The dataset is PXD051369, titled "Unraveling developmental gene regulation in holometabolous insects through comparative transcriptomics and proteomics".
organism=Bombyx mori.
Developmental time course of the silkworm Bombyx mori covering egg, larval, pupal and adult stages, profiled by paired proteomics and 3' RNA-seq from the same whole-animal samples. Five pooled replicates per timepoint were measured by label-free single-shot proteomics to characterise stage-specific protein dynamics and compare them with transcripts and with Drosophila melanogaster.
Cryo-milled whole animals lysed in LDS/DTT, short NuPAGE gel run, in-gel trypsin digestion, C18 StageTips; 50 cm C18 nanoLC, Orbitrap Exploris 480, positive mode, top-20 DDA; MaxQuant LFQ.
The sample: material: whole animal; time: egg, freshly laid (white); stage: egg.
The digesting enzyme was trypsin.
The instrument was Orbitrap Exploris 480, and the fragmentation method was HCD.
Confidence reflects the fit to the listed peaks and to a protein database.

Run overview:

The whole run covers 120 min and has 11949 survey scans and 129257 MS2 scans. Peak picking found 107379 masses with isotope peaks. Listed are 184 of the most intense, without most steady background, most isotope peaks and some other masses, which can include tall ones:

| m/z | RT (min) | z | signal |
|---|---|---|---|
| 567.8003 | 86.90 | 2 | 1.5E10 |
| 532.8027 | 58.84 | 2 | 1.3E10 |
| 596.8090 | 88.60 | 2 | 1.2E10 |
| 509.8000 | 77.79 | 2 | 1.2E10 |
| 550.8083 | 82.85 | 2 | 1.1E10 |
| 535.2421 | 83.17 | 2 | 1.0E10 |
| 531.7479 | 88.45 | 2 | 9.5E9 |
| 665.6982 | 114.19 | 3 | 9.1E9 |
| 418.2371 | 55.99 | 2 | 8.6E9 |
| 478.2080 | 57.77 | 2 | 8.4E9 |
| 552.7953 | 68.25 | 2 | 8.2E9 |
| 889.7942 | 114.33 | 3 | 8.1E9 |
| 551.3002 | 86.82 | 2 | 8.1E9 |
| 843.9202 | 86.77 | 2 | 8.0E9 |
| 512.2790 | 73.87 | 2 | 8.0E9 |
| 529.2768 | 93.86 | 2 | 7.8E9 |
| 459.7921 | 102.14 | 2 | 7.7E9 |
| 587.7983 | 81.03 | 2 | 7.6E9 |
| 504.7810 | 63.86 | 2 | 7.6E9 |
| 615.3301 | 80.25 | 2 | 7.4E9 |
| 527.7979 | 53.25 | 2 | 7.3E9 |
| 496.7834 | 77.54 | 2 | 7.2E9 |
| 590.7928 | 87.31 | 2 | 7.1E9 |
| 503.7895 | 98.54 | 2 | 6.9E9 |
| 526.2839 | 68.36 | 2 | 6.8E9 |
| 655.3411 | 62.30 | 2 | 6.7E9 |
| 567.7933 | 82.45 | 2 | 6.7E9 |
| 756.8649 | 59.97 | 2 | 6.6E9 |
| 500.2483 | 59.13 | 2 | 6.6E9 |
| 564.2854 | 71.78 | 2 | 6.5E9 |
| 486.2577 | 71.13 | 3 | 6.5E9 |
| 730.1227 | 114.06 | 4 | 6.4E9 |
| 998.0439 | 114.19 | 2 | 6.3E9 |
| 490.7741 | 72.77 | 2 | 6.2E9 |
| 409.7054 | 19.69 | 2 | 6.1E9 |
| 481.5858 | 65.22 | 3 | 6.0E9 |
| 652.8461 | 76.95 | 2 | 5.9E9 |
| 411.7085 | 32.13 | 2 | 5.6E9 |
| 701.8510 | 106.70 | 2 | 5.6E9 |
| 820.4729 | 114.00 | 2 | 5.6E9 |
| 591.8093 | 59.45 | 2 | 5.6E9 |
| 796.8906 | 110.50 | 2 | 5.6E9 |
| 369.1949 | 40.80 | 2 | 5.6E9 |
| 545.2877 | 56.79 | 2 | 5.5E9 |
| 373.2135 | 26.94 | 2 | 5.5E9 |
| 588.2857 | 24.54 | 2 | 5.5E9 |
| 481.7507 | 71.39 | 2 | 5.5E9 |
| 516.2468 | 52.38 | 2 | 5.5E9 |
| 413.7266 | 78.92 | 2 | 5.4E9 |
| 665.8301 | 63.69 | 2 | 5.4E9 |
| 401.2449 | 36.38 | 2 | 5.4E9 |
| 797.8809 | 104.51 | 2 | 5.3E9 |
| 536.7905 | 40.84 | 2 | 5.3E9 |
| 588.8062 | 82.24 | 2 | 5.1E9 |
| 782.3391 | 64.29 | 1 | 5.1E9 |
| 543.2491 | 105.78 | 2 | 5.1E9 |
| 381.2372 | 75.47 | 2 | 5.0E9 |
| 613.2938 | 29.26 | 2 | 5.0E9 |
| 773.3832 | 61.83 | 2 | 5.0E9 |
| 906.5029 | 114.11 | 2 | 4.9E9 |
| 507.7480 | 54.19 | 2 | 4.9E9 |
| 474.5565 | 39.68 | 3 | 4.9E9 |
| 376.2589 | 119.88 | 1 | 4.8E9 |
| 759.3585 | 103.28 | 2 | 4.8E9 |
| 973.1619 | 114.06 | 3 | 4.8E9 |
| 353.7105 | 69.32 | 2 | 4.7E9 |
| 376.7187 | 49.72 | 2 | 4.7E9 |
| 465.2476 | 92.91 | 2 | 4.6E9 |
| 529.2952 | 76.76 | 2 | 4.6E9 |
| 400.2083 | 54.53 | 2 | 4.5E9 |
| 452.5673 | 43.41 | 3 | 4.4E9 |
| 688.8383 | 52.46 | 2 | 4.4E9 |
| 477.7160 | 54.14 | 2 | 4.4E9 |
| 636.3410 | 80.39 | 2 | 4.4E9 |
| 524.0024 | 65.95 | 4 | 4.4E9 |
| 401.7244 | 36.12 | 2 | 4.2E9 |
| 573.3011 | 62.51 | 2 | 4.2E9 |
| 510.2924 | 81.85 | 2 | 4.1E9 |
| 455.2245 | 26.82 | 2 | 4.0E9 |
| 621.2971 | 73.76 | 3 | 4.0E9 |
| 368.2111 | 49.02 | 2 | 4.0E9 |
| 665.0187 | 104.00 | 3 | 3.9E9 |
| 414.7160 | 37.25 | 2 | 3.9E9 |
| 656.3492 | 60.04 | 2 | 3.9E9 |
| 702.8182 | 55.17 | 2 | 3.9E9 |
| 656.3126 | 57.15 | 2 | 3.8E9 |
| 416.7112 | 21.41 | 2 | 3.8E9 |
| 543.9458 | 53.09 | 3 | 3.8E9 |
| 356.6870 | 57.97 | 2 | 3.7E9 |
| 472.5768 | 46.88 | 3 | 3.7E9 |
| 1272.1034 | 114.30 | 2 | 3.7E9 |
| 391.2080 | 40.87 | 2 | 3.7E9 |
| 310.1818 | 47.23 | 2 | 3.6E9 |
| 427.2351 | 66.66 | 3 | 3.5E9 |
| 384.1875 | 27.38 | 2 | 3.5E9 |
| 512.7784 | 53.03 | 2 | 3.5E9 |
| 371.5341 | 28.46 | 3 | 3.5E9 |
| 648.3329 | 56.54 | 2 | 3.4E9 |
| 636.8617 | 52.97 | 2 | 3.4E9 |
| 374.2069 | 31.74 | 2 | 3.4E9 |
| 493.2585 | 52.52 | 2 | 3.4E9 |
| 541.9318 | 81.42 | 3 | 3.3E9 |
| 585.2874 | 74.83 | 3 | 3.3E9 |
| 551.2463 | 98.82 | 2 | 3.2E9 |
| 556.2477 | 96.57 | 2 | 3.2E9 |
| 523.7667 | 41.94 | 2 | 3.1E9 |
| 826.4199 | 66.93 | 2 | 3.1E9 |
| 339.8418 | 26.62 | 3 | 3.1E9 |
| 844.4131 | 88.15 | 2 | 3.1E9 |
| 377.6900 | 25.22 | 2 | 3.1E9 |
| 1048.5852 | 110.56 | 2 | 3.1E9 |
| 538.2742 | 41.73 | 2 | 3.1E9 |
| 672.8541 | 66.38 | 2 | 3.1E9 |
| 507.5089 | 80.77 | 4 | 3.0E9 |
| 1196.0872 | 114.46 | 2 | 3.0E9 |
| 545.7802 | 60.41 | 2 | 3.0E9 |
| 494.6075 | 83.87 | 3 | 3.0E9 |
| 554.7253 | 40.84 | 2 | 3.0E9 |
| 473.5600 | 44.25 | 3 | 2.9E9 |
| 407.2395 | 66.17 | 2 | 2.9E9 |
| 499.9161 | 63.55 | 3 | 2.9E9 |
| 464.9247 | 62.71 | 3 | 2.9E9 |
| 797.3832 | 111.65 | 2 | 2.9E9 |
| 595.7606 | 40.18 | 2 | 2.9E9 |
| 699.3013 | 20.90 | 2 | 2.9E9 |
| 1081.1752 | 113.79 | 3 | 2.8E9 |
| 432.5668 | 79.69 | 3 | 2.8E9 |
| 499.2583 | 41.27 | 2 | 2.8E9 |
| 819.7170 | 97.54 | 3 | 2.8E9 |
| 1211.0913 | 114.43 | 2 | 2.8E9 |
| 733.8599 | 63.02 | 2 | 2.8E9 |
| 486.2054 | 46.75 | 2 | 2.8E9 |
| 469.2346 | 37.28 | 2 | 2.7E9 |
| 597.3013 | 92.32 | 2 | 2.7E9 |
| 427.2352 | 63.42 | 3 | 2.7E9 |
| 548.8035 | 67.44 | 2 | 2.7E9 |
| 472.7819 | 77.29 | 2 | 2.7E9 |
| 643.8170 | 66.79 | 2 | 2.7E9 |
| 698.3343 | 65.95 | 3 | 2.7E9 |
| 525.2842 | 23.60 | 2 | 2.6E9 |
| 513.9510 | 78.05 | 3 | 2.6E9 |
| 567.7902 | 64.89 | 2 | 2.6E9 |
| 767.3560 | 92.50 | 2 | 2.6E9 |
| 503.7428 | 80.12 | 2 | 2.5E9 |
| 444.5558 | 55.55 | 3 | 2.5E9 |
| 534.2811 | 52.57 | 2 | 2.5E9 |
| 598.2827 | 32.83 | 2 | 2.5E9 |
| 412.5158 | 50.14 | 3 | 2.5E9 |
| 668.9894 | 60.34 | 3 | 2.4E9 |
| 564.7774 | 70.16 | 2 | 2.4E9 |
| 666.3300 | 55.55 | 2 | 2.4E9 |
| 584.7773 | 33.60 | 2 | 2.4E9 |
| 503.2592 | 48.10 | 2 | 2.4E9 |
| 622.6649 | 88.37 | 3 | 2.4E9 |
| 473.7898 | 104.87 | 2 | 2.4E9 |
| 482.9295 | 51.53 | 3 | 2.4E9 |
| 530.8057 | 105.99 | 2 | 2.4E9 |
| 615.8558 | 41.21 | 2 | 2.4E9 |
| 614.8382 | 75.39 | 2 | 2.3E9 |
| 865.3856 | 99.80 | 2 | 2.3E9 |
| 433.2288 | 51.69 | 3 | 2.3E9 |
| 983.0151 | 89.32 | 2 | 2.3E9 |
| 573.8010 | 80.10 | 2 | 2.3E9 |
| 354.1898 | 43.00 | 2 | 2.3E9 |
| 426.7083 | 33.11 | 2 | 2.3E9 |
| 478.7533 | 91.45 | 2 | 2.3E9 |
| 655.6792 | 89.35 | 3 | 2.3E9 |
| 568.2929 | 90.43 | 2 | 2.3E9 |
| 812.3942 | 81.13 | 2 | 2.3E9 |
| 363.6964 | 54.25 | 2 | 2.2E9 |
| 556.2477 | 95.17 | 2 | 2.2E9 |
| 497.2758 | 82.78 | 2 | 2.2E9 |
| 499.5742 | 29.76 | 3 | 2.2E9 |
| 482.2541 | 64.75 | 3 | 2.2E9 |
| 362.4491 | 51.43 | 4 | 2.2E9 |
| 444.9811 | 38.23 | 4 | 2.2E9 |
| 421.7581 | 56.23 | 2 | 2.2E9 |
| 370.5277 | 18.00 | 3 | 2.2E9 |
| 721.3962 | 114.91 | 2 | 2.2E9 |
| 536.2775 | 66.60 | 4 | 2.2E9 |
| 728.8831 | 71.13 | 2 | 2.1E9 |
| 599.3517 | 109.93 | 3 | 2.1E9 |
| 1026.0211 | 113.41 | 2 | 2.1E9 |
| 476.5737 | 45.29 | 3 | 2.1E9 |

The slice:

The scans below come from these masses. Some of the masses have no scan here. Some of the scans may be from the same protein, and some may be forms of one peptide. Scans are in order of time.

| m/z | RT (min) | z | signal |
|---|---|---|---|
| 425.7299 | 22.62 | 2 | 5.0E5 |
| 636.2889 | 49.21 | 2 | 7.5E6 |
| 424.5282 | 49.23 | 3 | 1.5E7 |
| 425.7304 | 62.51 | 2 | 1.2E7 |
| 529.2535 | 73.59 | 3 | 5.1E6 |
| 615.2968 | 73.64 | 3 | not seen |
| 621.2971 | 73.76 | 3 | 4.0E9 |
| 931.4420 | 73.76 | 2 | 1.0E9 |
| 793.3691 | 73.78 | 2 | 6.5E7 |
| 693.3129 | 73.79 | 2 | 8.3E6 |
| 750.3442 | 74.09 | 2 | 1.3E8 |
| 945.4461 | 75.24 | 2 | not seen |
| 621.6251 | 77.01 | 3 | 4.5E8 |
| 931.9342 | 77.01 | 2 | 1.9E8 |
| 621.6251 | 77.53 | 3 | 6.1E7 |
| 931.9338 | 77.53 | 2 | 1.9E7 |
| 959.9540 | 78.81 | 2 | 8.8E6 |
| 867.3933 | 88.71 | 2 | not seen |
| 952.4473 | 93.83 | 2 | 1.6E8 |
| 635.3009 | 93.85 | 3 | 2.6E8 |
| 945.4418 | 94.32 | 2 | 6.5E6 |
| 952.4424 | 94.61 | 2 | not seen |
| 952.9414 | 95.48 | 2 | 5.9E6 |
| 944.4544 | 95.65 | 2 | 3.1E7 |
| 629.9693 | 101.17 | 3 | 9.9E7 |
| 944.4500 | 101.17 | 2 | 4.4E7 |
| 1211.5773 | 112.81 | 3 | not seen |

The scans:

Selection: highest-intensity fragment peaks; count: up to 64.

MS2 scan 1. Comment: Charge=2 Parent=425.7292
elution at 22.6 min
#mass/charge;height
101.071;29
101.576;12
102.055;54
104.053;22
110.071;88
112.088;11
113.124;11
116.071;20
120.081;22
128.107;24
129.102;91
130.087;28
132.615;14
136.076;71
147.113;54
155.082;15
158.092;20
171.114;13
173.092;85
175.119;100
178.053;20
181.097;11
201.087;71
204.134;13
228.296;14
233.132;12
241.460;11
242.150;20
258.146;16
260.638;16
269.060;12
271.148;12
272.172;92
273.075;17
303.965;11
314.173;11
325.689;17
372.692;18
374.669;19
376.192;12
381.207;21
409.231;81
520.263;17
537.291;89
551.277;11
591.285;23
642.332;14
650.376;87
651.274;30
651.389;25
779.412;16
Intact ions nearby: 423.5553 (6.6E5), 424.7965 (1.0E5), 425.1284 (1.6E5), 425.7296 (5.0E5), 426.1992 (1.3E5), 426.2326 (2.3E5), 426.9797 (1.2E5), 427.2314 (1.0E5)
Assigned peaks:
101.07	Q immonium
102.06	E immonium
110.07	H immonium
112.09	R-NH3 immonium
158.09	y1-NH3+
173.09	a2+
175.12	y1+
201.09	b2+
242.15	internal LQ
260.64	y4-NH3++
272.17	y2+
314.17	b3+
325.69	y5++
381.21	y6-H2O++
409.23	y3+
520.26	y4-NH3+
537.29	y4+
650.38	y5+
779.41	y6+
Leading candidate: AELQHPR
Match confidence: 0.99
Source protein: Vitellogenin (VG, Q27309)

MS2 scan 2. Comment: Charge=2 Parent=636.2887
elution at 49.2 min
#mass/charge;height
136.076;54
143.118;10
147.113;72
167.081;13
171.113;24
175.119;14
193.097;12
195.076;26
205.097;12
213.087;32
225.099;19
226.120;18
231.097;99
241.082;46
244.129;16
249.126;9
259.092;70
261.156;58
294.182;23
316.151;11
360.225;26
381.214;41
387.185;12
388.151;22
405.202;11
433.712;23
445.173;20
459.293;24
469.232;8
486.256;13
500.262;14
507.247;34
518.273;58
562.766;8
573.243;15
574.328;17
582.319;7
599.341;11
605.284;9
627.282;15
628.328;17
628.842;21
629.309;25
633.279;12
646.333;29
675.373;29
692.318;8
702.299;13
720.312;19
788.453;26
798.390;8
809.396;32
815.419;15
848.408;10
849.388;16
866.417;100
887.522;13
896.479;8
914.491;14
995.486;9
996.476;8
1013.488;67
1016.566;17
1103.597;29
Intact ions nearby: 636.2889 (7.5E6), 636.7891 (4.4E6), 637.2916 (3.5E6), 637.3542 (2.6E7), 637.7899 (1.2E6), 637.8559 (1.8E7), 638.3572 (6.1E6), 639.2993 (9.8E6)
Assigned peaks:
136.08	Y immonium
147.11	y1+
205.10	internal FG
225.10	internal HS
231.10	a2+
241.08	b2-H2O+
259.09	b2+
294.18	y2+
381.21	y3+
388.15	b3-H2O+
405.20	y6++
433.71	y7++
445.17	b4-H2O+
500.26	y4-H2O+
507.25	y8++
518.27	y4+
562.77	y9-H2O++
627.28	p-H2O++
629.31	y5-NH3+
646.33	y5+
809.40	y6+
848.41	y7-H2O+
849.39	y7-NH3+
866.42	y7+
1013.49	y8+
Leading candidate: EEFGYQHSFK
Match confidence: 0.99
Source protein: Vitellogenin (VG, Q27309)

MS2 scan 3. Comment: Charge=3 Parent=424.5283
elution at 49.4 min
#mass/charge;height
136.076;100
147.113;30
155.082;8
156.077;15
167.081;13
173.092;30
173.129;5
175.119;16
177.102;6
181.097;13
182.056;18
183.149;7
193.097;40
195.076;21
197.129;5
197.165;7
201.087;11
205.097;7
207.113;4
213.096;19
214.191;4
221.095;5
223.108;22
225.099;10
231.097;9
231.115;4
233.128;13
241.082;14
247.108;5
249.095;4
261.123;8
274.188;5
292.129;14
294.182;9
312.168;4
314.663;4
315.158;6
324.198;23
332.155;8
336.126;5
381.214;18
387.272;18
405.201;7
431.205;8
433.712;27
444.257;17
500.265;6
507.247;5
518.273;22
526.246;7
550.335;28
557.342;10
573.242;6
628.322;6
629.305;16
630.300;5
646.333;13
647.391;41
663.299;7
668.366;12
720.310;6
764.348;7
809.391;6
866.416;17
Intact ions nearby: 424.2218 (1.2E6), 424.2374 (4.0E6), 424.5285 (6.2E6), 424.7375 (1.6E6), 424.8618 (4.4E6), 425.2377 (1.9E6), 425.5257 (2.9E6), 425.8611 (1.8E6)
Same neutral mass as scan 2, at another charge and at about the same time. Shared peaks include that scan's y3+, y4+, y5+, y6+, y6++, y7+, y7++ and y8++.
Assigned peaks:
136.08	Y immonium
147.11	y1+
231.10	a2+
241.08	b2-H2O+
294.18	y2+
314.66	y5-H2O++
315.16	y5-NH3++
381.21	y3+
405.20	y6++
433.71	y7++
500.27	y4-H2O+
507.25	y8++
518.27	y4+
628.32	y5-H2O+
629.31	y5-NH3+
646.33	y5+
809.39	y6+
866.42	y7+
Leading candidate: EEFGYQHSFK
Match confidence: 0.99
Source protein: Vitellogenin (VG, Q27309)

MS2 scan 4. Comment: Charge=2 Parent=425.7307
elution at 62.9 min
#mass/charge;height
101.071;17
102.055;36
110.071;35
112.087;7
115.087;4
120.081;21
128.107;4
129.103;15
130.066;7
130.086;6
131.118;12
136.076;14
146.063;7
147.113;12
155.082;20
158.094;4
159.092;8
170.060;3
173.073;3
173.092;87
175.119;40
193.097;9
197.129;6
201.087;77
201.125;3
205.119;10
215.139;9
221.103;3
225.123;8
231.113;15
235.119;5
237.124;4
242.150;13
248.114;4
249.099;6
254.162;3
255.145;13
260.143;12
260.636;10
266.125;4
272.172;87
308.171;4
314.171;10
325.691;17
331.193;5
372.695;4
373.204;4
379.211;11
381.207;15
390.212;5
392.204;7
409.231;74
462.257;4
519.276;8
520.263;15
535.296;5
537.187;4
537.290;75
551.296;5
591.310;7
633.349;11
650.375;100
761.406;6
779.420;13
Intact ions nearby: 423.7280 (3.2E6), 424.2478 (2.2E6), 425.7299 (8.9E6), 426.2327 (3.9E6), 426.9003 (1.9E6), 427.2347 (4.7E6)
The same precursor as scan 1, but 40 min later. Recurring here: that scan's b3+, y1+, y2+, y3+, y4+, y5+, y5++ and y6+.
Assigned peaks:
101.07	Q immonium
102.06	E immonium
110.07	H immonium
112.09	R-NH3 immonium
158.09	y1-NH3+
173.09	a2+
175.12	y1+
201.09	b2+
235.12	internal HP
242.15	internal LQ
254.16	y2-H2O+
255.15	y2-NH3+
260.64	y4-NH3++
266.13	internal QH
272.17	y2+
314.17	b3+
325.69	y5++
379.21	internal LQH
381.21	y6-H2O++
390.21	y6++
392.20	y3-NH3+
409.23	y3+
519.28	y4-H2O+
520.26	y4-NH3+
537.29	y4+
633.35	y5-NH3+
650.38	y5+
761.41	y6-H2O+
779.42	y6+
Leading candidate: AELQHPR
Match confidence: 0.99
Source protein: Vitellogenin (VG, Q27309)

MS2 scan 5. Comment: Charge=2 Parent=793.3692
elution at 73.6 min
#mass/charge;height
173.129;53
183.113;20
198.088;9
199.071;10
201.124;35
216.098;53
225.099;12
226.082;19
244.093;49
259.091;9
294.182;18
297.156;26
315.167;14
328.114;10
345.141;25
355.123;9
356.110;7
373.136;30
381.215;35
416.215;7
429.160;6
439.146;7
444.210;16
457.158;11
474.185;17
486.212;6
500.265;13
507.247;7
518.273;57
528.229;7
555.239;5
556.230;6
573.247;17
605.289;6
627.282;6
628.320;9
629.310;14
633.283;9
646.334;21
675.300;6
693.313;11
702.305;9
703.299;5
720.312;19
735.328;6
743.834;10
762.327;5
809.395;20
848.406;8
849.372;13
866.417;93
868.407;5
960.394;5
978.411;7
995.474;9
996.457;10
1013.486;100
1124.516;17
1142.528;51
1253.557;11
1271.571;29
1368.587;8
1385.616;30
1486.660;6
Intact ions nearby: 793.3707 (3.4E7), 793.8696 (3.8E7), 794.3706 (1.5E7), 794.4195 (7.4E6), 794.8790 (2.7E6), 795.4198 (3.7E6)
Compared with scan 3, this peptide measures about 314.16 Da heavier. Shared peaks include that scan's y2+, y3+, y4+, y5+, y6+, y7+ and y8++.
Assigned peaks:
173.13	a2+
183.11	b2-H2O+
198.09	internal TN-H2O
201.12	b2+
216.10	internal TN
225.10	internal HS
226.08	internal NE-H2O
244.09	internal NE
259.09	internal EE
294.18	y2+
297.16	b3-H2O+
315.17	b3+
345.14	internal TNE
355.12	internal NEE-H2O
373.14	internal NEE
381.22	y3+
416.22	a4+
444.21	b4+
474.19	internal TNEE
486.21	internal GYQH
500.27	y4-H2O+
507.25	y8++
518.27	y4+
555.24	b5-H2O+
556.23	b5-NH3+
573.25	b5+
627.28	y10-H2O++
628.32	y5-H2O+
629.31	y5-NH3+
646.33	y5+
693.31	y11++
702.31	b6-H2O+
703.30	b6-NH3+
735.33	y12-NH3++
743.83	y12++
809.40	y6+
848.41	y7-H2O+
866.42	y7+
995.47	y8-H2O+
996.46	y8-NH3+
1013.49	y8+
1124.52	y9-H2O+
1142.53	y9+
1253.56	y10-H2O+
1271.57	y10+
1368.59	y11-NH3+
1385.62	y11+
1486.66	y12+
Leading candidate: VTNEEFGYQHSFK
Match confidence: 0.99
Source protein: Vitellogenin (VG, Q27309)

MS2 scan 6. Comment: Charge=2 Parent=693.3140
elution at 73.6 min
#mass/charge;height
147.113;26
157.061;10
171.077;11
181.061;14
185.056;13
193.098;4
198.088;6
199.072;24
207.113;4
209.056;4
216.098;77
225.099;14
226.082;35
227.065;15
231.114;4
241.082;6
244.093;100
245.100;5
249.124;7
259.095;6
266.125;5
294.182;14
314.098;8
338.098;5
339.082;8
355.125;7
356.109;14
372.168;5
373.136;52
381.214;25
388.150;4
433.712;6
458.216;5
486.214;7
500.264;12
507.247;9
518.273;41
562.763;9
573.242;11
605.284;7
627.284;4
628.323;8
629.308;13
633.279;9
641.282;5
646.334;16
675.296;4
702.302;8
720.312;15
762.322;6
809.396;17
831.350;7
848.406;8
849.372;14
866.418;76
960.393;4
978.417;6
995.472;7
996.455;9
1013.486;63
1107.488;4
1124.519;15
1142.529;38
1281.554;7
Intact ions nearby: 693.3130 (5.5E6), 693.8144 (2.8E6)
Relative to scan 3, the neutral mass is about 114.05 Da heavier. Recurring here: that scan's y2+, y3+, y4+, y5+, y6+, y7+, y7++ and y8++.
Assigned peaks:
147.11	y1+
216.10	a2+
225.10	internal HS
226.08	b2-H2O+
227.07	b2-NH3+
241.08	internal EE-H2O
244.09	b2+
259.10	internal EE
266.13	internal QH
294.18	y2+
355.13	b3-H2O+
356.11	b3-NH3+
372.17	internal HSF
373.14	b3+
381.21	y3+
433.71	y7++
486.21	internal GYQH
500.26	y4-H2O+
507.25	y8++
518.27	y4+
562.76	y9-H2O++
627.28	y10-H2O++
628.32	y5-H2O+
629.31	y5-NH3+
646.33	y5+
809.40	y6+
848.41	y7-H2O+
866.42	y7+
995.47	y8-H2O+
996.46	y8-NH3+
1013.49	y8+
1124.52	y9-H2O+
1142.53	y9+
Leading candidate: NEEFGYQHSFK
Match confidence: 0.90
Source protein: Vitellogenin (VG, Q27309)

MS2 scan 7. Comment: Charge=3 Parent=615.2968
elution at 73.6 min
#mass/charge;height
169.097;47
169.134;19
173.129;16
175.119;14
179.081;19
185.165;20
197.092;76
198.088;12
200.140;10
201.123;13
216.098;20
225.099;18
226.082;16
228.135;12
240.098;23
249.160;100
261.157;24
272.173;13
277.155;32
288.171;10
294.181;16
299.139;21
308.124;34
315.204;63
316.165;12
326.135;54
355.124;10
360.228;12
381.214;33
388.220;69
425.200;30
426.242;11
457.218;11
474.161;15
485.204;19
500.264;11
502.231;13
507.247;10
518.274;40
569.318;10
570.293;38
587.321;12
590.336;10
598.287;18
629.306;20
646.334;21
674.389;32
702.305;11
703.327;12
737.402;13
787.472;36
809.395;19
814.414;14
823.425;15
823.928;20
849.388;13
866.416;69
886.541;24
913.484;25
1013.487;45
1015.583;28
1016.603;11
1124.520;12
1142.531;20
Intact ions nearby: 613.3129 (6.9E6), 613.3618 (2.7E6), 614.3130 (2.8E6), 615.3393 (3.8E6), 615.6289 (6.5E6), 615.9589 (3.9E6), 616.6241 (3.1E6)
Assigned peaks:
249.16	a2+
277.16	b2+
294.18	y2+
381.21	y3+
425.20	y7-NH3++
500.26	y4-H2O+
507.25	y8++
518.27	y4+
629.31	y5-NH3+
646.33	y5+
809.40	y6+
849.39	b14++
866.42	y7+
1013.49	y8+
1124.52	y9-H2O+
1142.53	y9+
Leading candidate: YLVT(-h2o)NEEFGYQHSFK
Match confidence: 0.50
Close rivals: YLVTNE(-h2o)EFGYQHSFK [0.30]; YLVTNEE(-h2o)FGYQHSFK [0.05]
These differ only in where the modification sits.
Source protein: Vitellogenin (VG, Q27309)

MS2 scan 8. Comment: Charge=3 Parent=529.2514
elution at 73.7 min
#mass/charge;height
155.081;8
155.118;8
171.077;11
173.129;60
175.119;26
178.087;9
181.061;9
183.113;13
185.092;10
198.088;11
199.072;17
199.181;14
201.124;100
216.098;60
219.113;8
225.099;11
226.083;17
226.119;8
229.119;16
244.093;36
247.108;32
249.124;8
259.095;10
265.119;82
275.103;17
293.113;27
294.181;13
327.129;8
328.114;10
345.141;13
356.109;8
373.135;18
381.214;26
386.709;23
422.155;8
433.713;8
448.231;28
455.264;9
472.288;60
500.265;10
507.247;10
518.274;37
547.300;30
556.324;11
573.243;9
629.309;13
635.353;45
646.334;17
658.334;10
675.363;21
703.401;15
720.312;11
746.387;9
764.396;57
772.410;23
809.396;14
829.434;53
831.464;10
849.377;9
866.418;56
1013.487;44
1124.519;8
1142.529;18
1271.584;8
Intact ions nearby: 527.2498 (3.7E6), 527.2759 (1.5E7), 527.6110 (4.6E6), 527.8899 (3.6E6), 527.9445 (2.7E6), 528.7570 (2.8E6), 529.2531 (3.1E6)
The same neutral mass as scan 5, in a different charge state and at about the same time. The peaks in common include scan 5's y4+, y5+, y6+, y7+, y8+, y8++, y9+ and y10+.
Assigned peaks:
173.13	a2+
183.11	b2-H2O+
201.12	b2+
294.18	y2+
327.13	internal TNE-H2O
345.14	internal TNE
373.14	internal NEE
381.21	y3+
433.71	y7++
500.27	y4-H2O+
507.25	y8++
518.27	y4+
629.31	y5-NH3+
646.33	y5+
809.40	y6+
866.42	y7+
1013.49	y8+
1124.52	y9-H2O+
1142.53	y9+
1271.58	y10+
Leading candidate: VTNEEFGYQHSFK
Match confidence: 0.90
Source protein: Vitellogenin (VG, Q27309)

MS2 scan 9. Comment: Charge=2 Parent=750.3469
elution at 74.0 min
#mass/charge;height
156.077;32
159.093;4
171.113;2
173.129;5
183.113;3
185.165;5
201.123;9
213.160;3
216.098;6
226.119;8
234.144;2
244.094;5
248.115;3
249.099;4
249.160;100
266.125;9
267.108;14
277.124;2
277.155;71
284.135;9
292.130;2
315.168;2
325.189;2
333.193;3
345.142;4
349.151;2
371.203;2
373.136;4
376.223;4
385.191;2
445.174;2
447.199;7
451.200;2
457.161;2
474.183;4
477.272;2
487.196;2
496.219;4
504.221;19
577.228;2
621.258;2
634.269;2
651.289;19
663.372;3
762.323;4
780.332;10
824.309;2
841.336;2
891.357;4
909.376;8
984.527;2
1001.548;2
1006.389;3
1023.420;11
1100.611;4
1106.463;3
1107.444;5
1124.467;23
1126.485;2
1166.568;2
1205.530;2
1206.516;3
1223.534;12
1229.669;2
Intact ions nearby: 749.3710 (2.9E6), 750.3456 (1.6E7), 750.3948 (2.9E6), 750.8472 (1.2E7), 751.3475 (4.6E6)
Assigned peaks:
156.08	y1+
173.13	internal VT-CO
183.11	internal VT-H2O
185.17	internal LV-CO
201.12	internal VT
213.16	internal LV
216.10	internal TN
244.09	internal NE
249.16	a2+
266.13	y2-H2O+
267.11	y2-NH3+
277.16	b2+
284.14	y2+
292.13	internal YQ
315.17	internal VTN
345.14	internal TNE
349.15	internal GYQ
373.14	internal NEE
376.22	b3+
447.20	y3+
474.18	internal TNEE
477.27	b4+
487.20	y4-NH3+
496.22	internal FGYQ
504.22	y4+
634.27	y5-NH3+
651.29	y5+
762.32	y6-H2O+
780.33	y6+
891.36	y7-H2O+
909.38	y7+
1006.39	y8-NH3+
1023.42	y8+
1106.46	y9-H2O+
1107.44	y9-NH3+
1124.47	y9+
1205.53	y10-H2O+
1206.52	y10-NH3+
1223.53	y10+
Leading candidate: YLVTNEEFGYQH
Match confidence: 0.99
Source protein: Vitellogenin (VG, Q27309)

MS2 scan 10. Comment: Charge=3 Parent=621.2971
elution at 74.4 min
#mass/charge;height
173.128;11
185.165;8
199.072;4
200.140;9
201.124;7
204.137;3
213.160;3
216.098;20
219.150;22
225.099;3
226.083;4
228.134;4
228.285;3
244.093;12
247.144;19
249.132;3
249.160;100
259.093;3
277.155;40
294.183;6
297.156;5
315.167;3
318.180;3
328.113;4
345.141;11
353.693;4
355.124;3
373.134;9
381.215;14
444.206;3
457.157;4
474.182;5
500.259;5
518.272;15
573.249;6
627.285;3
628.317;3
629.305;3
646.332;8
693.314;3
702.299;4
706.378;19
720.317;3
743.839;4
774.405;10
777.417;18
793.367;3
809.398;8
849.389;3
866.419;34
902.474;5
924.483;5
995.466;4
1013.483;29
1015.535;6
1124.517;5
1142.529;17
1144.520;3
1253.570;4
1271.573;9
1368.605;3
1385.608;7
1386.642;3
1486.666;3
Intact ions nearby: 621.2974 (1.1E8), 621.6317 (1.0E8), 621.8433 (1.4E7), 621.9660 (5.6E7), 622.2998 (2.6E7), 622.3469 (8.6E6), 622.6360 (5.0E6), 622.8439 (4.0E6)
Relative to scan 8, this peptide measures about 276.14 Da heavier. Recurring here: that scan's y3+, y4+, y5+, y6+, y7+, y8+, y9+ and y10+.
Assigned peaks:
173.13	internal VT-CO
185.17	internal LV-CO
201.12	internal VT
213.16	internal LV
216.10	internal TN
225.10	internal HS
226.08	internal NE-H2O
244.09	internal NE
249.16	a2+
259.09	internal EE
277.16	b2+
294.18	y2+
297.16	internal VTN-H2O
315.17	internal VTN
345.14	internal TNE
355.12	internal NEE-H2O
373.13	internal NEE
381.22	y3+
444.21	internal VTNE
474.18	internal TNEE
500.26	y4-H2O+
518.27	y4+
627.29	y10-H2O++
628.32	y5-H2O+
629.31	y5-NH3+
646.33	y5+
693.31	y11++
743.84	y12++
793.37	y13++
809.40	y6+
849.39	b7+
866.42	y7+
995.47	y8-H2O+
1013.48	y8+
1124.52	y9-H2O+
1142.53	y9+
1253.57	y10-H2O+
1271.57	y10+
1368.61	y11-NH3+
1385.61	y11+
1486.67	y12+
Leading candidate: YLVTNEEFGYQHSFK
Match confidence: 0.99
Source protein: Vitellogenin (VG, Q27309)

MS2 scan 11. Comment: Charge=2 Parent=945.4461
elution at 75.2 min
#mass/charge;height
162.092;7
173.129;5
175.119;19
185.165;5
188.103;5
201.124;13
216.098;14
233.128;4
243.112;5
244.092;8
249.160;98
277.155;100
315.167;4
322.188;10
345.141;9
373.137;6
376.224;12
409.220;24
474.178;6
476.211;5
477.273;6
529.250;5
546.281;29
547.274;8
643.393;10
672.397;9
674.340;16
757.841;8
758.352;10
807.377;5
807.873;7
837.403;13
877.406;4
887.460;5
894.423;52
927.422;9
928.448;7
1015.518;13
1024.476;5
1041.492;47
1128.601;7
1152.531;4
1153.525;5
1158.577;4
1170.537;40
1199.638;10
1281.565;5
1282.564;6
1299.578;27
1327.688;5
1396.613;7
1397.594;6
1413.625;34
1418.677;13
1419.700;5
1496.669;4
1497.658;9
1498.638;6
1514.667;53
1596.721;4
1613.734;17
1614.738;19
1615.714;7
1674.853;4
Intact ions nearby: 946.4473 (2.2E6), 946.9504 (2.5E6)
Against scan 10, the neutral mass is about 28.01 Da heavier. Shared peaks include that scan's b2+. Shifted by that mass: scan 10's y3+ to 409.22, y4+ to 546.28, y5+ to 674.34, y6+ to 837.40, y7+ to 894.42.
Assigned peaks:
201.12	internal VT
249.16	a2+
277.16	b2+
373.14	internal NEE
376.22	b3+
409.22	y3+
477.27	b4+
529.25	y4-NH3+
546.28	y4+
674.34	y5+
757.84	y12++
807.38	y13++
807.87	y13++ M+1
837.40	y6+
877.41	y7-NH3+
894.42	y7+
1024.48	y8-NH3+
1041.49	y8+
1152.53	y9-H2O+
1153.53	y9-NH3+
1170.54	y9+
1281.57	y10-H2O+
1282.56	y10-NH3+
1299.58	y10+
1396.61	y11-NH3+
1413.63	y11+
1496.67	y12-H2O+
1497.66	y12-NH3+
1514.67	y12+
1596.72	b13+
1613.73	y13+
1614.74	y13+ M+1
Leading candidate: YLVTNEEFGYQHS(fo)FK
Match confidence: 0.75
Close rivals: YLVTNEEFGYQHSFK(fo) [0.15]
These differ only in where the modification sits.
Source protein: Vitellogenin (VG, Q27309)

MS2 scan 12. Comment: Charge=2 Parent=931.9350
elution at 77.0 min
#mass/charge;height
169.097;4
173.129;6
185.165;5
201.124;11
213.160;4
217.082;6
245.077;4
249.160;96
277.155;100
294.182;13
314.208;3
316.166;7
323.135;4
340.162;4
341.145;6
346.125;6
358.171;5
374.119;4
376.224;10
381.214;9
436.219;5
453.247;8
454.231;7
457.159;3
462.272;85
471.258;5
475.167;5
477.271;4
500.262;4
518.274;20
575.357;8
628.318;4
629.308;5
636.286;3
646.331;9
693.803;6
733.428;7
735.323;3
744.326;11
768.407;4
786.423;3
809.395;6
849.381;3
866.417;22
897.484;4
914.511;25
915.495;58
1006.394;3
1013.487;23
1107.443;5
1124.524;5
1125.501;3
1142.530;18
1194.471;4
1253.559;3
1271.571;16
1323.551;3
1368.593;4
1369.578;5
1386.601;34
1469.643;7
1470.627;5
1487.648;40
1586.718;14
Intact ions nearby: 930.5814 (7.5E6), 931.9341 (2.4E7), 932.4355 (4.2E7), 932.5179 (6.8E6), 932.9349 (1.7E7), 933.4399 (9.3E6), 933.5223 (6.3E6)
Relative to scan 10, the neutral mass is about 0.99 Da heavier. Shared peaks include scan 10's y3+, y4+, y5+, y6+, y7+, y8+, y9+ and y10+. Shifted by that mass, divided by the ion's charge: that scan's y11+ to 1386.60, y11++ to 693.80, y12+ to 1487.65, y12++ to 744.33.
Assigned peaks:
173.13	internal VT-CO
185.17	internal LV-CO
201.12	internal VT
213.16	internal LV
217.08	internal TN(deam)
245.08	internal N(deam)E
249.16	a2+
277.16	b2+
294.18	y2+
314.21	internal LVT
346.13	internal TN(deam)E
374.12	internal N(deam)EE
376.22	b3+
381.21	y3+
475.17	internal TN(deam)EE
477.27	b4+
500.26	y4-H2O+
518.27	y4+
628.32	y5-H2O+
629.31	y5-NH3+
636.29	y10++
646.33	y5+
693.80	y11++
735.32	y12-H2O++
744.33	y12++
809.40	y6+
866.42	y7+
1013.49	y8+
1124.52	y9-H2O+
1125.50	y9-NH3+
1142.53	y9+
1253.56	y10-H2O+
1271.57	y10+
1368.59	y11-H2O+
1369.58	y11-NH3+
1386.60	y11+
1469.64	y12-H2O+
1470.63	y12-NH3+
1487.65	y12+
1586.72	y13+
Leading candidate: YLVTN(deam)EEFGYQHSFK
Match confidence: 0.99
Source protein: Vitellogenin (VG, Q27309)

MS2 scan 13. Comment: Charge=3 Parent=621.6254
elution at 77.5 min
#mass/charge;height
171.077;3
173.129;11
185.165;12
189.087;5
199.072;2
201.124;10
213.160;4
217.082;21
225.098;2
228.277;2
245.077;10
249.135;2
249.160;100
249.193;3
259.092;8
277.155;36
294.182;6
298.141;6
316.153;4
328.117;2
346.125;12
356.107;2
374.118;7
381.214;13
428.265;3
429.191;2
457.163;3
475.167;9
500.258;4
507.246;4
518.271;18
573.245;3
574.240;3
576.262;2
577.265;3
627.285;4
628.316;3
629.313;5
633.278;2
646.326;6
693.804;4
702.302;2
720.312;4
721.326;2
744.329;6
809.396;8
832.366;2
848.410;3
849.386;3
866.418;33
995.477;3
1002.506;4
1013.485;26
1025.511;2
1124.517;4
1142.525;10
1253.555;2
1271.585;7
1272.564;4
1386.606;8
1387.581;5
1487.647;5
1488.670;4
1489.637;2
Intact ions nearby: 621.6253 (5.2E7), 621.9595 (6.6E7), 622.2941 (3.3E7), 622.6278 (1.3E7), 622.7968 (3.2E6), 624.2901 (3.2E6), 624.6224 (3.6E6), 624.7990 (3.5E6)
The same neutral mass as scan 12, at another charge. Shared peaks include scan 12's y7+, y8+, y9+, y10+, y11+, y11++, y12+ and y12++.
Assigned peaks:
173.13	internal VT-CO
185.17	internal LV-CO
189.09	internal TN(deam)-CO
199.07	internal TN(deam)-H2O
201.12	internal VT
213.16	internal LV
217.08	internal TN(deam)
225.10	internal HS
245.08	internal N(deam)E
249.16	a2+
259.09	internal EE
277.16	b2+
294.18	y2+
298.14	internal VTN(deam)-H2O
316.15	internal VTN(deam)
328.12	internal TN(deam)E-H2O
346.13	internal TN(deam)E
356.11	internal N(deam)EE-H2O
374.12	internal N(deam)EE
381.21	y3+
429.19	internal YQH
475.17	internal TN(deam)EE
500.26	y4-H2O+
507.25	y8++
518.27	y4+
627.29	y10-H2O++
628.32	y5-H2O+
629.31	y5-NH3+
646.33	y5+
693.80	y11++
744.33	y12++
809.40	y6+
832.37	b7-H2O+
848.41	y7-H2O+
849.39	y7-NH3+
866.42	y7+
995.48	y8-H2O+
1013.49	y8+
1124.52	y9-H2O+
1142.53	y9+
1253.56	y10-H2O+
1271.59	y10+
1386.61	y11+
1487.65	y12+
Leading candidate: YLVTN(deam)EEFGYQHSFK
Match confidence: 0.98
Source protein: Vitellogenin (VG, Q27309)

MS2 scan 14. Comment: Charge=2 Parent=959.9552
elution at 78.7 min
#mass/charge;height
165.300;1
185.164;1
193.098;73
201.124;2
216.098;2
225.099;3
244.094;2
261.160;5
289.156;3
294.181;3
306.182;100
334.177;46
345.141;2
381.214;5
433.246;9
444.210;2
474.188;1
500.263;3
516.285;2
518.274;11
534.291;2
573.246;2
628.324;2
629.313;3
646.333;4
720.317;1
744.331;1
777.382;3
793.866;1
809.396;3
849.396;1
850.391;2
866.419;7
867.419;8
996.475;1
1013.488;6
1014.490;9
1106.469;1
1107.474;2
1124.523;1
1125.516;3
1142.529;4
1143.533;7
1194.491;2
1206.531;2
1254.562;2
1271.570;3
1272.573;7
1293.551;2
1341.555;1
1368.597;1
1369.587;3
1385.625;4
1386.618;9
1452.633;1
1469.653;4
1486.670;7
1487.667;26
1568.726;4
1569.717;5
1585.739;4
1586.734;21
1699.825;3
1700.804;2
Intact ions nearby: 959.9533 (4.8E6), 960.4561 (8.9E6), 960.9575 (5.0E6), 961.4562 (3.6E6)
Compared with scan 10, the neutral mass is about 57.03 Da heavier. Shared peaks include scan 10's y5+, y6+, y7+, y8+, y9+, y10+, y11+ and y12+. Moved by the same mass: that scan's b2+ to 334.18.
Assigned peaks:
193.10	a1+
201.12	internal VT
216.10	internal TN
225.10	internal HS
244.09	internal NE
294.18	y2+
306.18	a2+
334.18	b2+
345.14	internal TNE
381.21	y3+
433.25	b3+
444.21	internal VTNE
474.19	internal TNEE
500.26	y4-H2O+
516.29	b4-H2O+
518.27	y4+
534.29	b4+
628.32	y5-H2O+
646.33	y5+
777.38	b6+
809.40	y6+
849.40	y7-NH3+
866.42	y7+
1013.49	y8+
1124.52	y9-H2O+
1142.53	y9+
1271.57	y10+
1368.60	y11-NH3+
1385.63	y11+
1486.67	y12+
1585.74	y13+
Leading candidate: (cam)-YLVTNEEFGYQHSFK
Match confidence: 0.70
Source protein: Vitellogenin (VG, Q27309), if the peptide is right

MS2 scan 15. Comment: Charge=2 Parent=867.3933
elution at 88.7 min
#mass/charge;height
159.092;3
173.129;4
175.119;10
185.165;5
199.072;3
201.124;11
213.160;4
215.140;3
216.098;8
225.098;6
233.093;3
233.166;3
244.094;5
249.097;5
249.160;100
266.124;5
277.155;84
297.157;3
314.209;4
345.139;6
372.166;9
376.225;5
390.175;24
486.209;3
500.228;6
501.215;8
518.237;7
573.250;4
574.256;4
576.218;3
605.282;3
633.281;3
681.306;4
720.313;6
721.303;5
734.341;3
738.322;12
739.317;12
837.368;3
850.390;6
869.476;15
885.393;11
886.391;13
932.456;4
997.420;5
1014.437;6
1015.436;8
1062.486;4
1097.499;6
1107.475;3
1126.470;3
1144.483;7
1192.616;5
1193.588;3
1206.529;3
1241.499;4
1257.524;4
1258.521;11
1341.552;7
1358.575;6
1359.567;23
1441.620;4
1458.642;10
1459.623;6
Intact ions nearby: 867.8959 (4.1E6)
Compared with scan 10, the neutral mass is about 128.10 Da lighter. Shared peaks include scan 10's b2+. Moved by the same mass: scan 10's y4+ to 390.18 (y3+ here), y5+ to 518.24 (y4+ here), y6+ to 681.31 (y5+ here), y7+ to 738.32 (y6+ here), y8+ to 885.39 (y7+ here).
Assigned peaks:
173.13	internal VT-CO
185.17	internal LV-CO
201.12	internal VT
213.16	internal LV
216.10	internal TN
225.10	internal HS
244.09	internal NE
249.16	a2+
266.12	internal QH
277.16	b2+
314.21	internal LVT
345.14	internal TNE
372.17	y3-H2O+
376.23	b3+
390.18	y3+
486.21	internal GYQH
500.23	y4-H2O+
501.22	y4-NH3+
518.24	y4+
681.31	y5+
720.31	y6-H2O+
721.30	y6-NH3+
738.32	y6+
885.39	y7+
997.42	y8-NH3+
1014.44	y8+
1257.52	y10+
1341.55	y11-NH3+
1358.58	y11+
Leading candidate: YLVTNEEFGYQHSF
Match confidence: 0.99
Source protein: Vitellogenin (VG, Q27309)

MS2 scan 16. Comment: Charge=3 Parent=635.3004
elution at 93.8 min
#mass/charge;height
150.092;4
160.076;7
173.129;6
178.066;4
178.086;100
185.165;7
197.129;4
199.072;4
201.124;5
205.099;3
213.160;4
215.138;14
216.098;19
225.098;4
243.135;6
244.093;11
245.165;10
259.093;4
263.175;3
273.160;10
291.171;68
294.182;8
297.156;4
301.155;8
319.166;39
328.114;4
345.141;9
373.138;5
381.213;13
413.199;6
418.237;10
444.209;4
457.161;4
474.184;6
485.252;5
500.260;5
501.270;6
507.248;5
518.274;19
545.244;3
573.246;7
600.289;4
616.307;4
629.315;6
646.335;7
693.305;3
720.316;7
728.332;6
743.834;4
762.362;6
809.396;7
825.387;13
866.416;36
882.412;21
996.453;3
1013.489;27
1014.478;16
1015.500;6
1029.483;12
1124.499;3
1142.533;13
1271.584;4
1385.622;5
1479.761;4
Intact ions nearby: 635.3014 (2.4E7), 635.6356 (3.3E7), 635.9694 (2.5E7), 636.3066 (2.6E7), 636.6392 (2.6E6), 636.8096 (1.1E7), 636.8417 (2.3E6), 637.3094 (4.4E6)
Relative to scan 10, this peptide measures about 42.01 Da heavier. Recurring here: scan 10's y6+, y7+, y8+, y9+, y10+, y11+, y11++ and y12++. Shifted by that mass: that scan's b2+ to 319.17.
Assigned peaks:
173.13	internal VT-CO
178.09	a1+
185.17	internal LV-CO
201.12	internal VT
205.10	internal FG
213.16	internal LV
216.10	internal TN
225.10	internal HS
244.09	internal NE
259.09	internal EE
291.17	a2+
294.18	y2+
301.16	b2-H2O+
319.17	b2+
345.14	internal TNE
373.14	internal NEE
381.21	y3+
418.24	b3+
444.21	internal VTNE
474.18	internal TNEE
500.26	y4-H2O+
501.27	b4-H2O+
507.25	y8++
518.27	y4+
616.31	b5-NH3+
629.32	y5-NH3+
646.34	y5+
693.31	y11++
743.83	y12++
762.36	b6+
809.40	y6+
866.42	y7+
996.45	y8-NH3+
1013.49	y8+
1142.53	y9+
1271.58	y10+
1385.62	y11+
Leading candidate: (ac)-YLVTNEEFGYQHSFK
Match confidence: 0.85
Source protein: Vitellogenin (VG, Q27309)

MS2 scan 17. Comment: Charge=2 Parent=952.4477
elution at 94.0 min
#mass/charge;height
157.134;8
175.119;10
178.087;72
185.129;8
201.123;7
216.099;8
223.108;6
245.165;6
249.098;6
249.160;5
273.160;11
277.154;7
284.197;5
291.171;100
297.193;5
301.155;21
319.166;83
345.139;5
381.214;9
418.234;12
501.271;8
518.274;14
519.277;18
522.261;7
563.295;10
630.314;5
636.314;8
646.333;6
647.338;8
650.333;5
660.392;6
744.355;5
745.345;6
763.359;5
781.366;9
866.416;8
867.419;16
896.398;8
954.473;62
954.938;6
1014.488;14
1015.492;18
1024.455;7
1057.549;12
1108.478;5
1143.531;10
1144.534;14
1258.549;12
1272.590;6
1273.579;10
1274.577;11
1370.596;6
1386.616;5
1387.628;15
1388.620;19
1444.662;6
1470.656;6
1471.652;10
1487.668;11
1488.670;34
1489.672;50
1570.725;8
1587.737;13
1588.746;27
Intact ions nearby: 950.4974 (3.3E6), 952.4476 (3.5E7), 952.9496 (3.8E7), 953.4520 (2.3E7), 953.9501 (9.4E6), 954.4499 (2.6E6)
Same neutral mass as scan 16, at another charge and at about the same time. Recurring here: scan 16's b2+, b3+, y3+, y4+, y5+ and y7+.
Assigned peaks:
178.09	a1+
201.12	internal VT
216.10	internal TN
277.15	y2-NH3+
291.17	a2+
301.16	b2-H2O+
319.17	b2+
345.14	internal TNE
381.21	y3+
418.23	b3+
501.27	b4-H2O+
518.27	y4+
519.28	b4+
646.33	y5+
744.36	b6-H2O+
745.35	b6-NH3+
866.42	y7+
1258.55	b10+
1386.62	b11+
Leading candidate: (ac)-YLVTNEEFGYQHSFK
Match confidence: 0.75
Source protein: Vitellogenin (VG, Q27309), if the peptide is right

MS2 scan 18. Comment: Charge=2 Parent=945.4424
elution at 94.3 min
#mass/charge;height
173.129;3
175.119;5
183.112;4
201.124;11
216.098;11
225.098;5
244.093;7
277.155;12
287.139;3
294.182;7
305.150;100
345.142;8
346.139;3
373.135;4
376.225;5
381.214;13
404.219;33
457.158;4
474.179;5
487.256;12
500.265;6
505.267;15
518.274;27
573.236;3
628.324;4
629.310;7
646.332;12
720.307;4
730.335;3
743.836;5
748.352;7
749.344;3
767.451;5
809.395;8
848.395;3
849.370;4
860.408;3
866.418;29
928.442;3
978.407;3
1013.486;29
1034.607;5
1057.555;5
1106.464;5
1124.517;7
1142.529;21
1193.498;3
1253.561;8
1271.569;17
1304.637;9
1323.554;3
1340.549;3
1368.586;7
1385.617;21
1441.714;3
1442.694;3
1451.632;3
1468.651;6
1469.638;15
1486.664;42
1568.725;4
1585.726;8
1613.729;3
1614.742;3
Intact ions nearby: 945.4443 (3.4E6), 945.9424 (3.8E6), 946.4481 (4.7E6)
Against scan 10, the neutral mass is about 28.00 Da heavier. Recurring here: that scan's y6+, y7+, y8+, y9+, y10+, y11+, y12+ and y12++. Moved by the same mass: scan 10's b2+ to 305.15.
Assigned peaks:
173.13	internal VT-CO
183.11	internal VT-H2O
201.12	internal VT
216.10	internal TN
225.10	internal HS
244.09	internal NE
277.16	a2+
287.14	b2-H2O+
294.18	y2+
305.15	b2+
345.14	internal TNE
373.14	internal NEE
376.23	a3+
381.21	y3+
404.22	b3+
487.26	b4-H2O+
500.27	y4-H2O+
505.27	b4+
518.27	y4+
628.32	y5-H2O+
629.31	y5-NH3+
646.33	y5+
730.34	b6-H2O+
743.84	y12++
748.35	b6+
809.40	y6+
866.42	y7+
1013.49	y8+
1124.52	y9-H2O+
1142.53	y9+
1253.56	y10-H2O+
1271.57	y10+
1368.59	y11-NH3+
1385.62	y11+
1468.65	y12-H2O+
1469.64	y12-NH3+
1486.66	y12+
1585.73	y13+
Leading candidate: (fo)-YLVTNEEFGYQHSFK
Match confidence: 0.85
Source protein: Vitellogenin (VG, Q27309)

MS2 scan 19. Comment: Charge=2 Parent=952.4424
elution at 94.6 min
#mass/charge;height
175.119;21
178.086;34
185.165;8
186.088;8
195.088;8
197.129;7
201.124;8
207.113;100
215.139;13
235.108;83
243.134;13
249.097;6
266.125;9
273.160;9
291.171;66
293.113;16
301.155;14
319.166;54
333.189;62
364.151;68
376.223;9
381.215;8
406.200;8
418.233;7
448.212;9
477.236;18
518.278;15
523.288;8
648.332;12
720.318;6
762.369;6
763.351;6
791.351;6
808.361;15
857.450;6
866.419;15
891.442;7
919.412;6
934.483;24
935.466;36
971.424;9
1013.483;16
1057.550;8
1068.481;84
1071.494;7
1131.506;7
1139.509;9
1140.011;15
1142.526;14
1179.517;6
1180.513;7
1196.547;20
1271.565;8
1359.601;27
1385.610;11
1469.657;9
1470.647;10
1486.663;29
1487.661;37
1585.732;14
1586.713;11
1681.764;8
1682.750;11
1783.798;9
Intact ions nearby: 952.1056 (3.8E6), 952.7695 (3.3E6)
Same neutral mass as scan 16, at another charge. Shared peaks include scan 16's b6+, y3+, y4+, y7+, y8+, y9+, y10+ and y11+.
Assigned peaks:
178.09	a1+
291.17	a2+
301.16	b2-H2O+
319.17	b2+
381.22	y3+
418.23	b3+
518.28	y4+
762.37	b6+
866.42	y7+
1013.48	y8+
1142.53	y9+
1271.57	y10+
1385.61	y11+
1486.66	y12+
1487.66	y12+ M+1
1585.73	y13+
Leading candidate: (ac)-YLVTNEEFGYQHSFK
Match confidence: 0.70
Source protein: Vitellogenin (VG, Q27309), if the peptide is right

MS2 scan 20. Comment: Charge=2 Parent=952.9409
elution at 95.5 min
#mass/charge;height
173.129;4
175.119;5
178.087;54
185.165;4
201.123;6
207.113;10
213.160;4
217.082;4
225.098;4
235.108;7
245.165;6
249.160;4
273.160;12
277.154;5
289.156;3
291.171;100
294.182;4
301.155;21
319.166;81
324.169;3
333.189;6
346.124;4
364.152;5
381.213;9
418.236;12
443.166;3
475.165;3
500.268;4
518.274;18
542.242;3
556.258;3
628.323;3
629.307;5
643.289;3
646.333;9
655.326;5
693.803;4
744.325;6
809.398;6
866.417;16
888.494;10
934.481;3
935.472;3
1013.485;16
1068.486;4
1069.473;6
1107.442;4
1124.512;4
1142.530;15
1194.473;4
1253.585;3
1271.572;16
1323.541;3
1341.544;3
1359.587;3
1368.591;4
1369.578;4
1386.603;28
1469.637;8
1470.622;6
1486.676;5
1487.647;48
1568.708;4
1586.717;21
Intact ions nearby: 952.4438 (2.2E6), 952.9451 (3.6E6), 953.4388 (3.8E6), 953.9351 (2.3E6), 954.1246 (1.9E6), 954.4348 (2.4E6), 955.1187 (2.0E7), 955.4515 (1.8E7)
Relative to scan 10, this peptide measures about 43.00 Da heavier. Shared peaks include that scan's y4+, y5+, y6+, y7+, y8+, y9+, y10+ and y12+.
Assigned peaks:
277.15	y2-NH3+
294.18	y2+
381.21	y3+
500.27	y4-H2O+
518.27	y4+
628.32	y5-H2O+
629.31	y5-NH3+
646.33	y5+
809.40	y6+
866.42	y7+
1013.49	y8+
1124.51	y9-H2O+
1142.53	y9+
1271.57	y10+
1368.59	y11-NH3+
1469.64	y12-NH3+
1486.68	y12+
1568.71	y13-NH3+
Leading candidate: (carb)-YLVTNEEFGYQHSFK
Match confidence: 0.85
Source protein: Vitellogenin (VG, Q27309)

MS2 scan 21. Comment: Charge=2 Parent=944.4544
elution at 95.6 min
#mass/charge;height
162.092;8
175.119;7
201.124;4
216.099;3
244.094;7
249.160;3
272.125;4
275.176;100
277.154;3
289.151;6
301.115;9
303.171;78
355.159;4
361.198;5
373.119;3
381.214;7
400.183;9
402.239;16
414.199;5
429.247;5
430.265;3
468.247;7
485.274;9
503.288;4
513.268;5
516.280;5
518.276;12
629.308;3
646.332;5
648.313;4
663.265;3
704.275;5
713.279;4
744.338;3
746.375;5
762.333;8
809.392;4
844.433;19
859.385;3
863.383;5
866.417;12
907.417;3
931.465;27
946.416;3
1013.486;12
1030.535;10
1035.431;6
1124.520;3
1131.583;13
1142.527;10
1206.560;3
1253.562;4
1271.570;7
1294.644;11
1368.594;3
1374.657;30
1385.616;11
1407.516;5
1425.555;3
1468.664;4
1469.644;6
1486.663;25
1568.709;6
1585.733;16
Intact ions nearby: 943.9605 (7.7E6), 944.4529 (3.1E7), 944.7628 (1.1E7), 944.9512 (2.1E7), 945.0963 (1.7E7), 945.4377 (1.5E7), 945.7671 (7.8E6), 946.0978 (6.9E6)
Compared with scan 10, the neutral mass is about 26.02 Da heavier. Recurring here: that scan's y5+, y6+, y7+, y8+, y9+, y10+, y11+ and y12+.
Assigned peaks:
162.09	a1+
201.12	internal VT
216.10	internal TN
244.09	internal NE
275.18	a2+
277.15	y2-NH3+
303.17	b2+
381.21	y3+
402.24	b3+
485.27	b4-H2O+
503.29	b4+
518.28	y4+
629.31	y5-NH3+
646.33	y5+
746.38	b6+
809.39	y6+
866.42	y7+
1013.49	y8+
1124.52	y9-H2O+
1142.53	y9+
1253.56	y10-H2O+
1271.57	y10+
1368.59	y11-NH3+
1385.62	y11+
1468.66	y12-H2O+
1469.64	y12-NH3+
1486.66	y12+
1568.71	y13-NH3+
1585.73	y13+
Leading candidate: (+26)-YLVTNEEFGYQHSFK
Match confidence: 0.85
Source protein: Vitellogenin (VG, Q27309)

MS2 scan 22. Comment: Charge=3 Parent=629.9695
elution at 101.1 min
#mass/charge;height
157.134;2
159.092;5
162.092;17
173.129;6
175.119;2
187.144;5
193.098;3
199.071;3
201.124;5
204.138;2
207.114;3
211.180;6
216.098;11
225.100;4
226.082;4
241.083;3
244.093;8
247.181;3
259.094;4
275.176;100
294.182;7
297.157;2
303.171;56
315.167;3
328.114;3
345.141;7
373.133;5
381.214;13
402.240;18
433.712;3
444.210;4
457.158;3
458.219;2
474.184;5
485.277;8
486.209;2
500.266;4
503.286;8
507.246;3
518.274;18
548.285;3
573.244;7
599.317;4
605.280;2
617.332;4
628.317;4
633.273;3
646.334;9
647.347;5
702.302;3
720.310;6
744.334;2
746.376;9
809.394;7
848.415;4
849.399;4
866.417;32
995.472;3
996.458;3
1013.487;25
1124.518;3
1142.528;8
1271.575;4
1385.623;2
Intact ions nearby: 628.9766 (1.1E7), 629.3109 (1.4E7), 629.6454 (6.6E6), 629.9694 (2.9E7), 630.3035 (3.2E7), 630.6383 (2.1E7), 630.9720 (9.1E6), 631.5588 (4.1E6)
The same neutral mass as scan 21, at another charge, but 5 min later. The peaks in common include that scan's y4+, y5+, y6+, y7+, y8+, y9+, y10+ and y11+.
Assigned peaks:
162.09	a1+
173.13	internal VT-CO
201.12	internal VT
216.10	internal TN
225.10	internal HS
226.08	internal NE-H2O
241.08	internal EE-H2O
244.09	internal NE
259.09	internal EE
275.18	a2+
294.18	y2+
297.16	internal VTN-H2O
303.17	b2+
315.17	internal VTN
345.14	internal TNE
373.13	internal NEE
381.21	y3+
402.24	b3+
433.71	y7++
444.21	internal VTNE
474.18	internal TNEE
485.28	b4-H2O+
486.21	internal GYQH
500.27	y4-H2O+
503.29	b4+
507.25	y8++
518.27	y4+
599.32	b5-H2O+
617.33	b5+
628.32	y5-H2O+
646.33	y5+
746.38	b6+
809.39	y6+
866.42	y7+
995.47	y8-H2O+
996.46	y8-NH3+
1013.49	y8+
1124.52	y9-H2O+
1142.53	y9+
1271.58	y10+
1385.62	y11+
Leading candidate: (+26)-YLVTNEEFGYQHSFK
Match confidence: 0.90
Source protein: Vitellogenin (VG, Q27309)

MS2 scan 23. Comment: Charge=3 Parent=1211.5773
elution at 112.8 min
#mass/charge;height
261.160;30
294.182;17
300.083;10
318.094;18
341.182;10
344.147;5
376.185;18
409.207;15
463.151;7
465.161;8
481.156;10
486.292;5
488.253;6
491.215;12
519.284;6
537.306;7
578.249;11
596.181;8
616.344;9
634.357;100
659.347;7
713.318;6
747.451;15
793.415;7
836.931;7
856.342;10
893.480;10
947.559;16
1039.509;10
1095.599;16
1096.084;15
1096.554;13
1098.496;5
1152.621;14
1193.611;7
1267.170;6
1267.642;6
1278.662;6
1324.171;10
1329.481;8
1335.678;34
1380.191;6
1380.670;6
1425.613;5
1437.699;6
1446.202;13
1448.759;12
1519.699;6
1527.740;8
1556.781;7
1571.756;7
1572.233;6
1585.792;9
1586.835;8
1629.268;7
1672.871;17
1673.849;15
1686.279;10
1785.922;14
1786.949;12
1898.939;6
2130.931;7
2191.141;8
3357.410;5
Assigned peaks:
261.16	b2+
294.18	y2+
300.08	internal DDS-H2O
318.09	internal DDS
341.18	internal PKD
344.15	internal IDD
376.19	b3+
409.21	y3+
481.16	internal DDSY
488.25	internal PKDF
491.22	b4+
519.28	y4-H2O+
537.31	y4+
578.25	b5+
616.34	y5-H2O+
634.36	y5+
659.35	y12-H2O++
747.45	y6+
793.42	y14++
836.93	y15++
856.34	b7+
893.48	y16++
947.56	y8+
1278.66	y11+
1324.17	y24++
1329.48	b11+
1335.68	y12+
1380.19	y25-NH3++
1437.70	y26-NH3++
1446.20	y26++
1448.76	y13+
1527.74	y27++
1672.87	y15+
1686.28	y30++
1785.92	y16+
Leading candidate: FIDDSYDEDNDIGTFVISHIGSEDSLLPKDFK with an M+1 precursor
Match confidence: 0.99
Source protein: Vitellogenin (VG, Q27309)

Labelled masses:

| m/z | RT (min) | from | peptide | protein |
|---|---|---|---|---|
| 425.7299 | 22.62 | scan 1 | AELQHPR | VG |
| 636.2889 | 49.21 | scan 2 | EEFGYQHSFK | VG |
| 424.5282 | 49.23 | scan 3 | EEFGYQHSFK | VG |
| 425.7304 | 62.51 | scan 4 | AELQHPR | VG |
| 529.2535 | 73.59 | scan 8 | VTNEEFGYQHSFK | VG |
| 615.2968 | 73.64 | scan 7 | YLVT(-h2o)NEEFGYQHSFK (site uncertain) | VG |
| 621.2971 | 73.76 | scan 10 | YLVTNEEFGYQHSFK | VG |
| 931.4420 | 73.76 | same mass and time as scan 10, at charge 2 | YLVTNEEFGYQHSFK | VG |
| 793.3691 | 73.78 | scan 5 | VTNEEFGYQHSFK | VG |
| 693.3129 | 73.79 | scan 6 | NEEFGYQHSFK | VG |
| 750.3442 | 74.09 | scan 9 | YLVTNEEFGYQH | VG |
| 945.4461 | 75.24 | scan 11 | YLVTNEEFGYQHS(fo)FK (site uncertain) | VG |
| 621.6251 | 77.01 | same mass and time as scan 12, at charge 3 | YLVTN(deam)EEFGYQHSFK | VG |
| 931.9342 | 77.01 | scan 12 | YLVTN(deam)EEFGYQHSFK | VG |
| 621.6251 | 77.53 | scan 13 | YLVTN(deam)EEFGYQHSFK | VG |
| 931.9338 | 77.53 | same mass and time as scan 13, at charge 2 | YLVTN(deam)EEFGYQHSFK | VG |
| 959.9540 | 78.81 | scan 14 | (cam)-YLVTNEEFGYQHSFK (uncertain) | VG, if the peptide is right |
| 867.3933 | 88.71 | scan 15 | YLVTNEEFGYQHSF | VG |
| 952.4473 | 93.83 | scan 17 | (ac)-YLVTNEEFGYQHSFK (uncertain) | VG, if the peptide is right |
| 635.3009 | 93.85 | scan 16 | (ac)-YLVTNEEFGYQHSFK | VG |
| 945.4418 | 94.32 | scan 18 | (fo)-YLVTNEEFGYQHSFK | VG |
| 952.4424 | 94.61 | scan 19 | (ac)-YLVTNEEFGYQHSFK (uncertain) | VG, if the peptide is right |
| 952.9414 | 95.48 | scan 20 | (carb)-YLVTNEEFGYQHSFK | VG |
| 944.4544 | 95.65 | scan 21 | (+26)-YLVTNEEFGYQHSFK | VG |
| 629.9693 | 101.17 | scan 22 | (+26)-YLVTNEEFGYQHSFK | VG |
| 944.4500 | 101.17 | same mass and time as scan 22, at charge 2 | (+26)-YLVTNEEFGYQHSFK | VG |
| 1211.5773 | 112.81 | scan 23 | FIDDSYDEDNDIGTFVISHIGSEDSLLPKDFK with an M+1 precursor | VG |

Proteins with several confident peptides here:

- Scans 1, 2, 3, 4, 5, 6, 7, 8, 9, 10, 11, 12, 13, 15, 16, 18, 20, 21, 22 and 23: 8 peptides of Vitellogenin (VG, Q27309). These scans cover residues 748-754 and 767-813 of its 1782 residues. Scans 14, 17 and 19 may belong here too.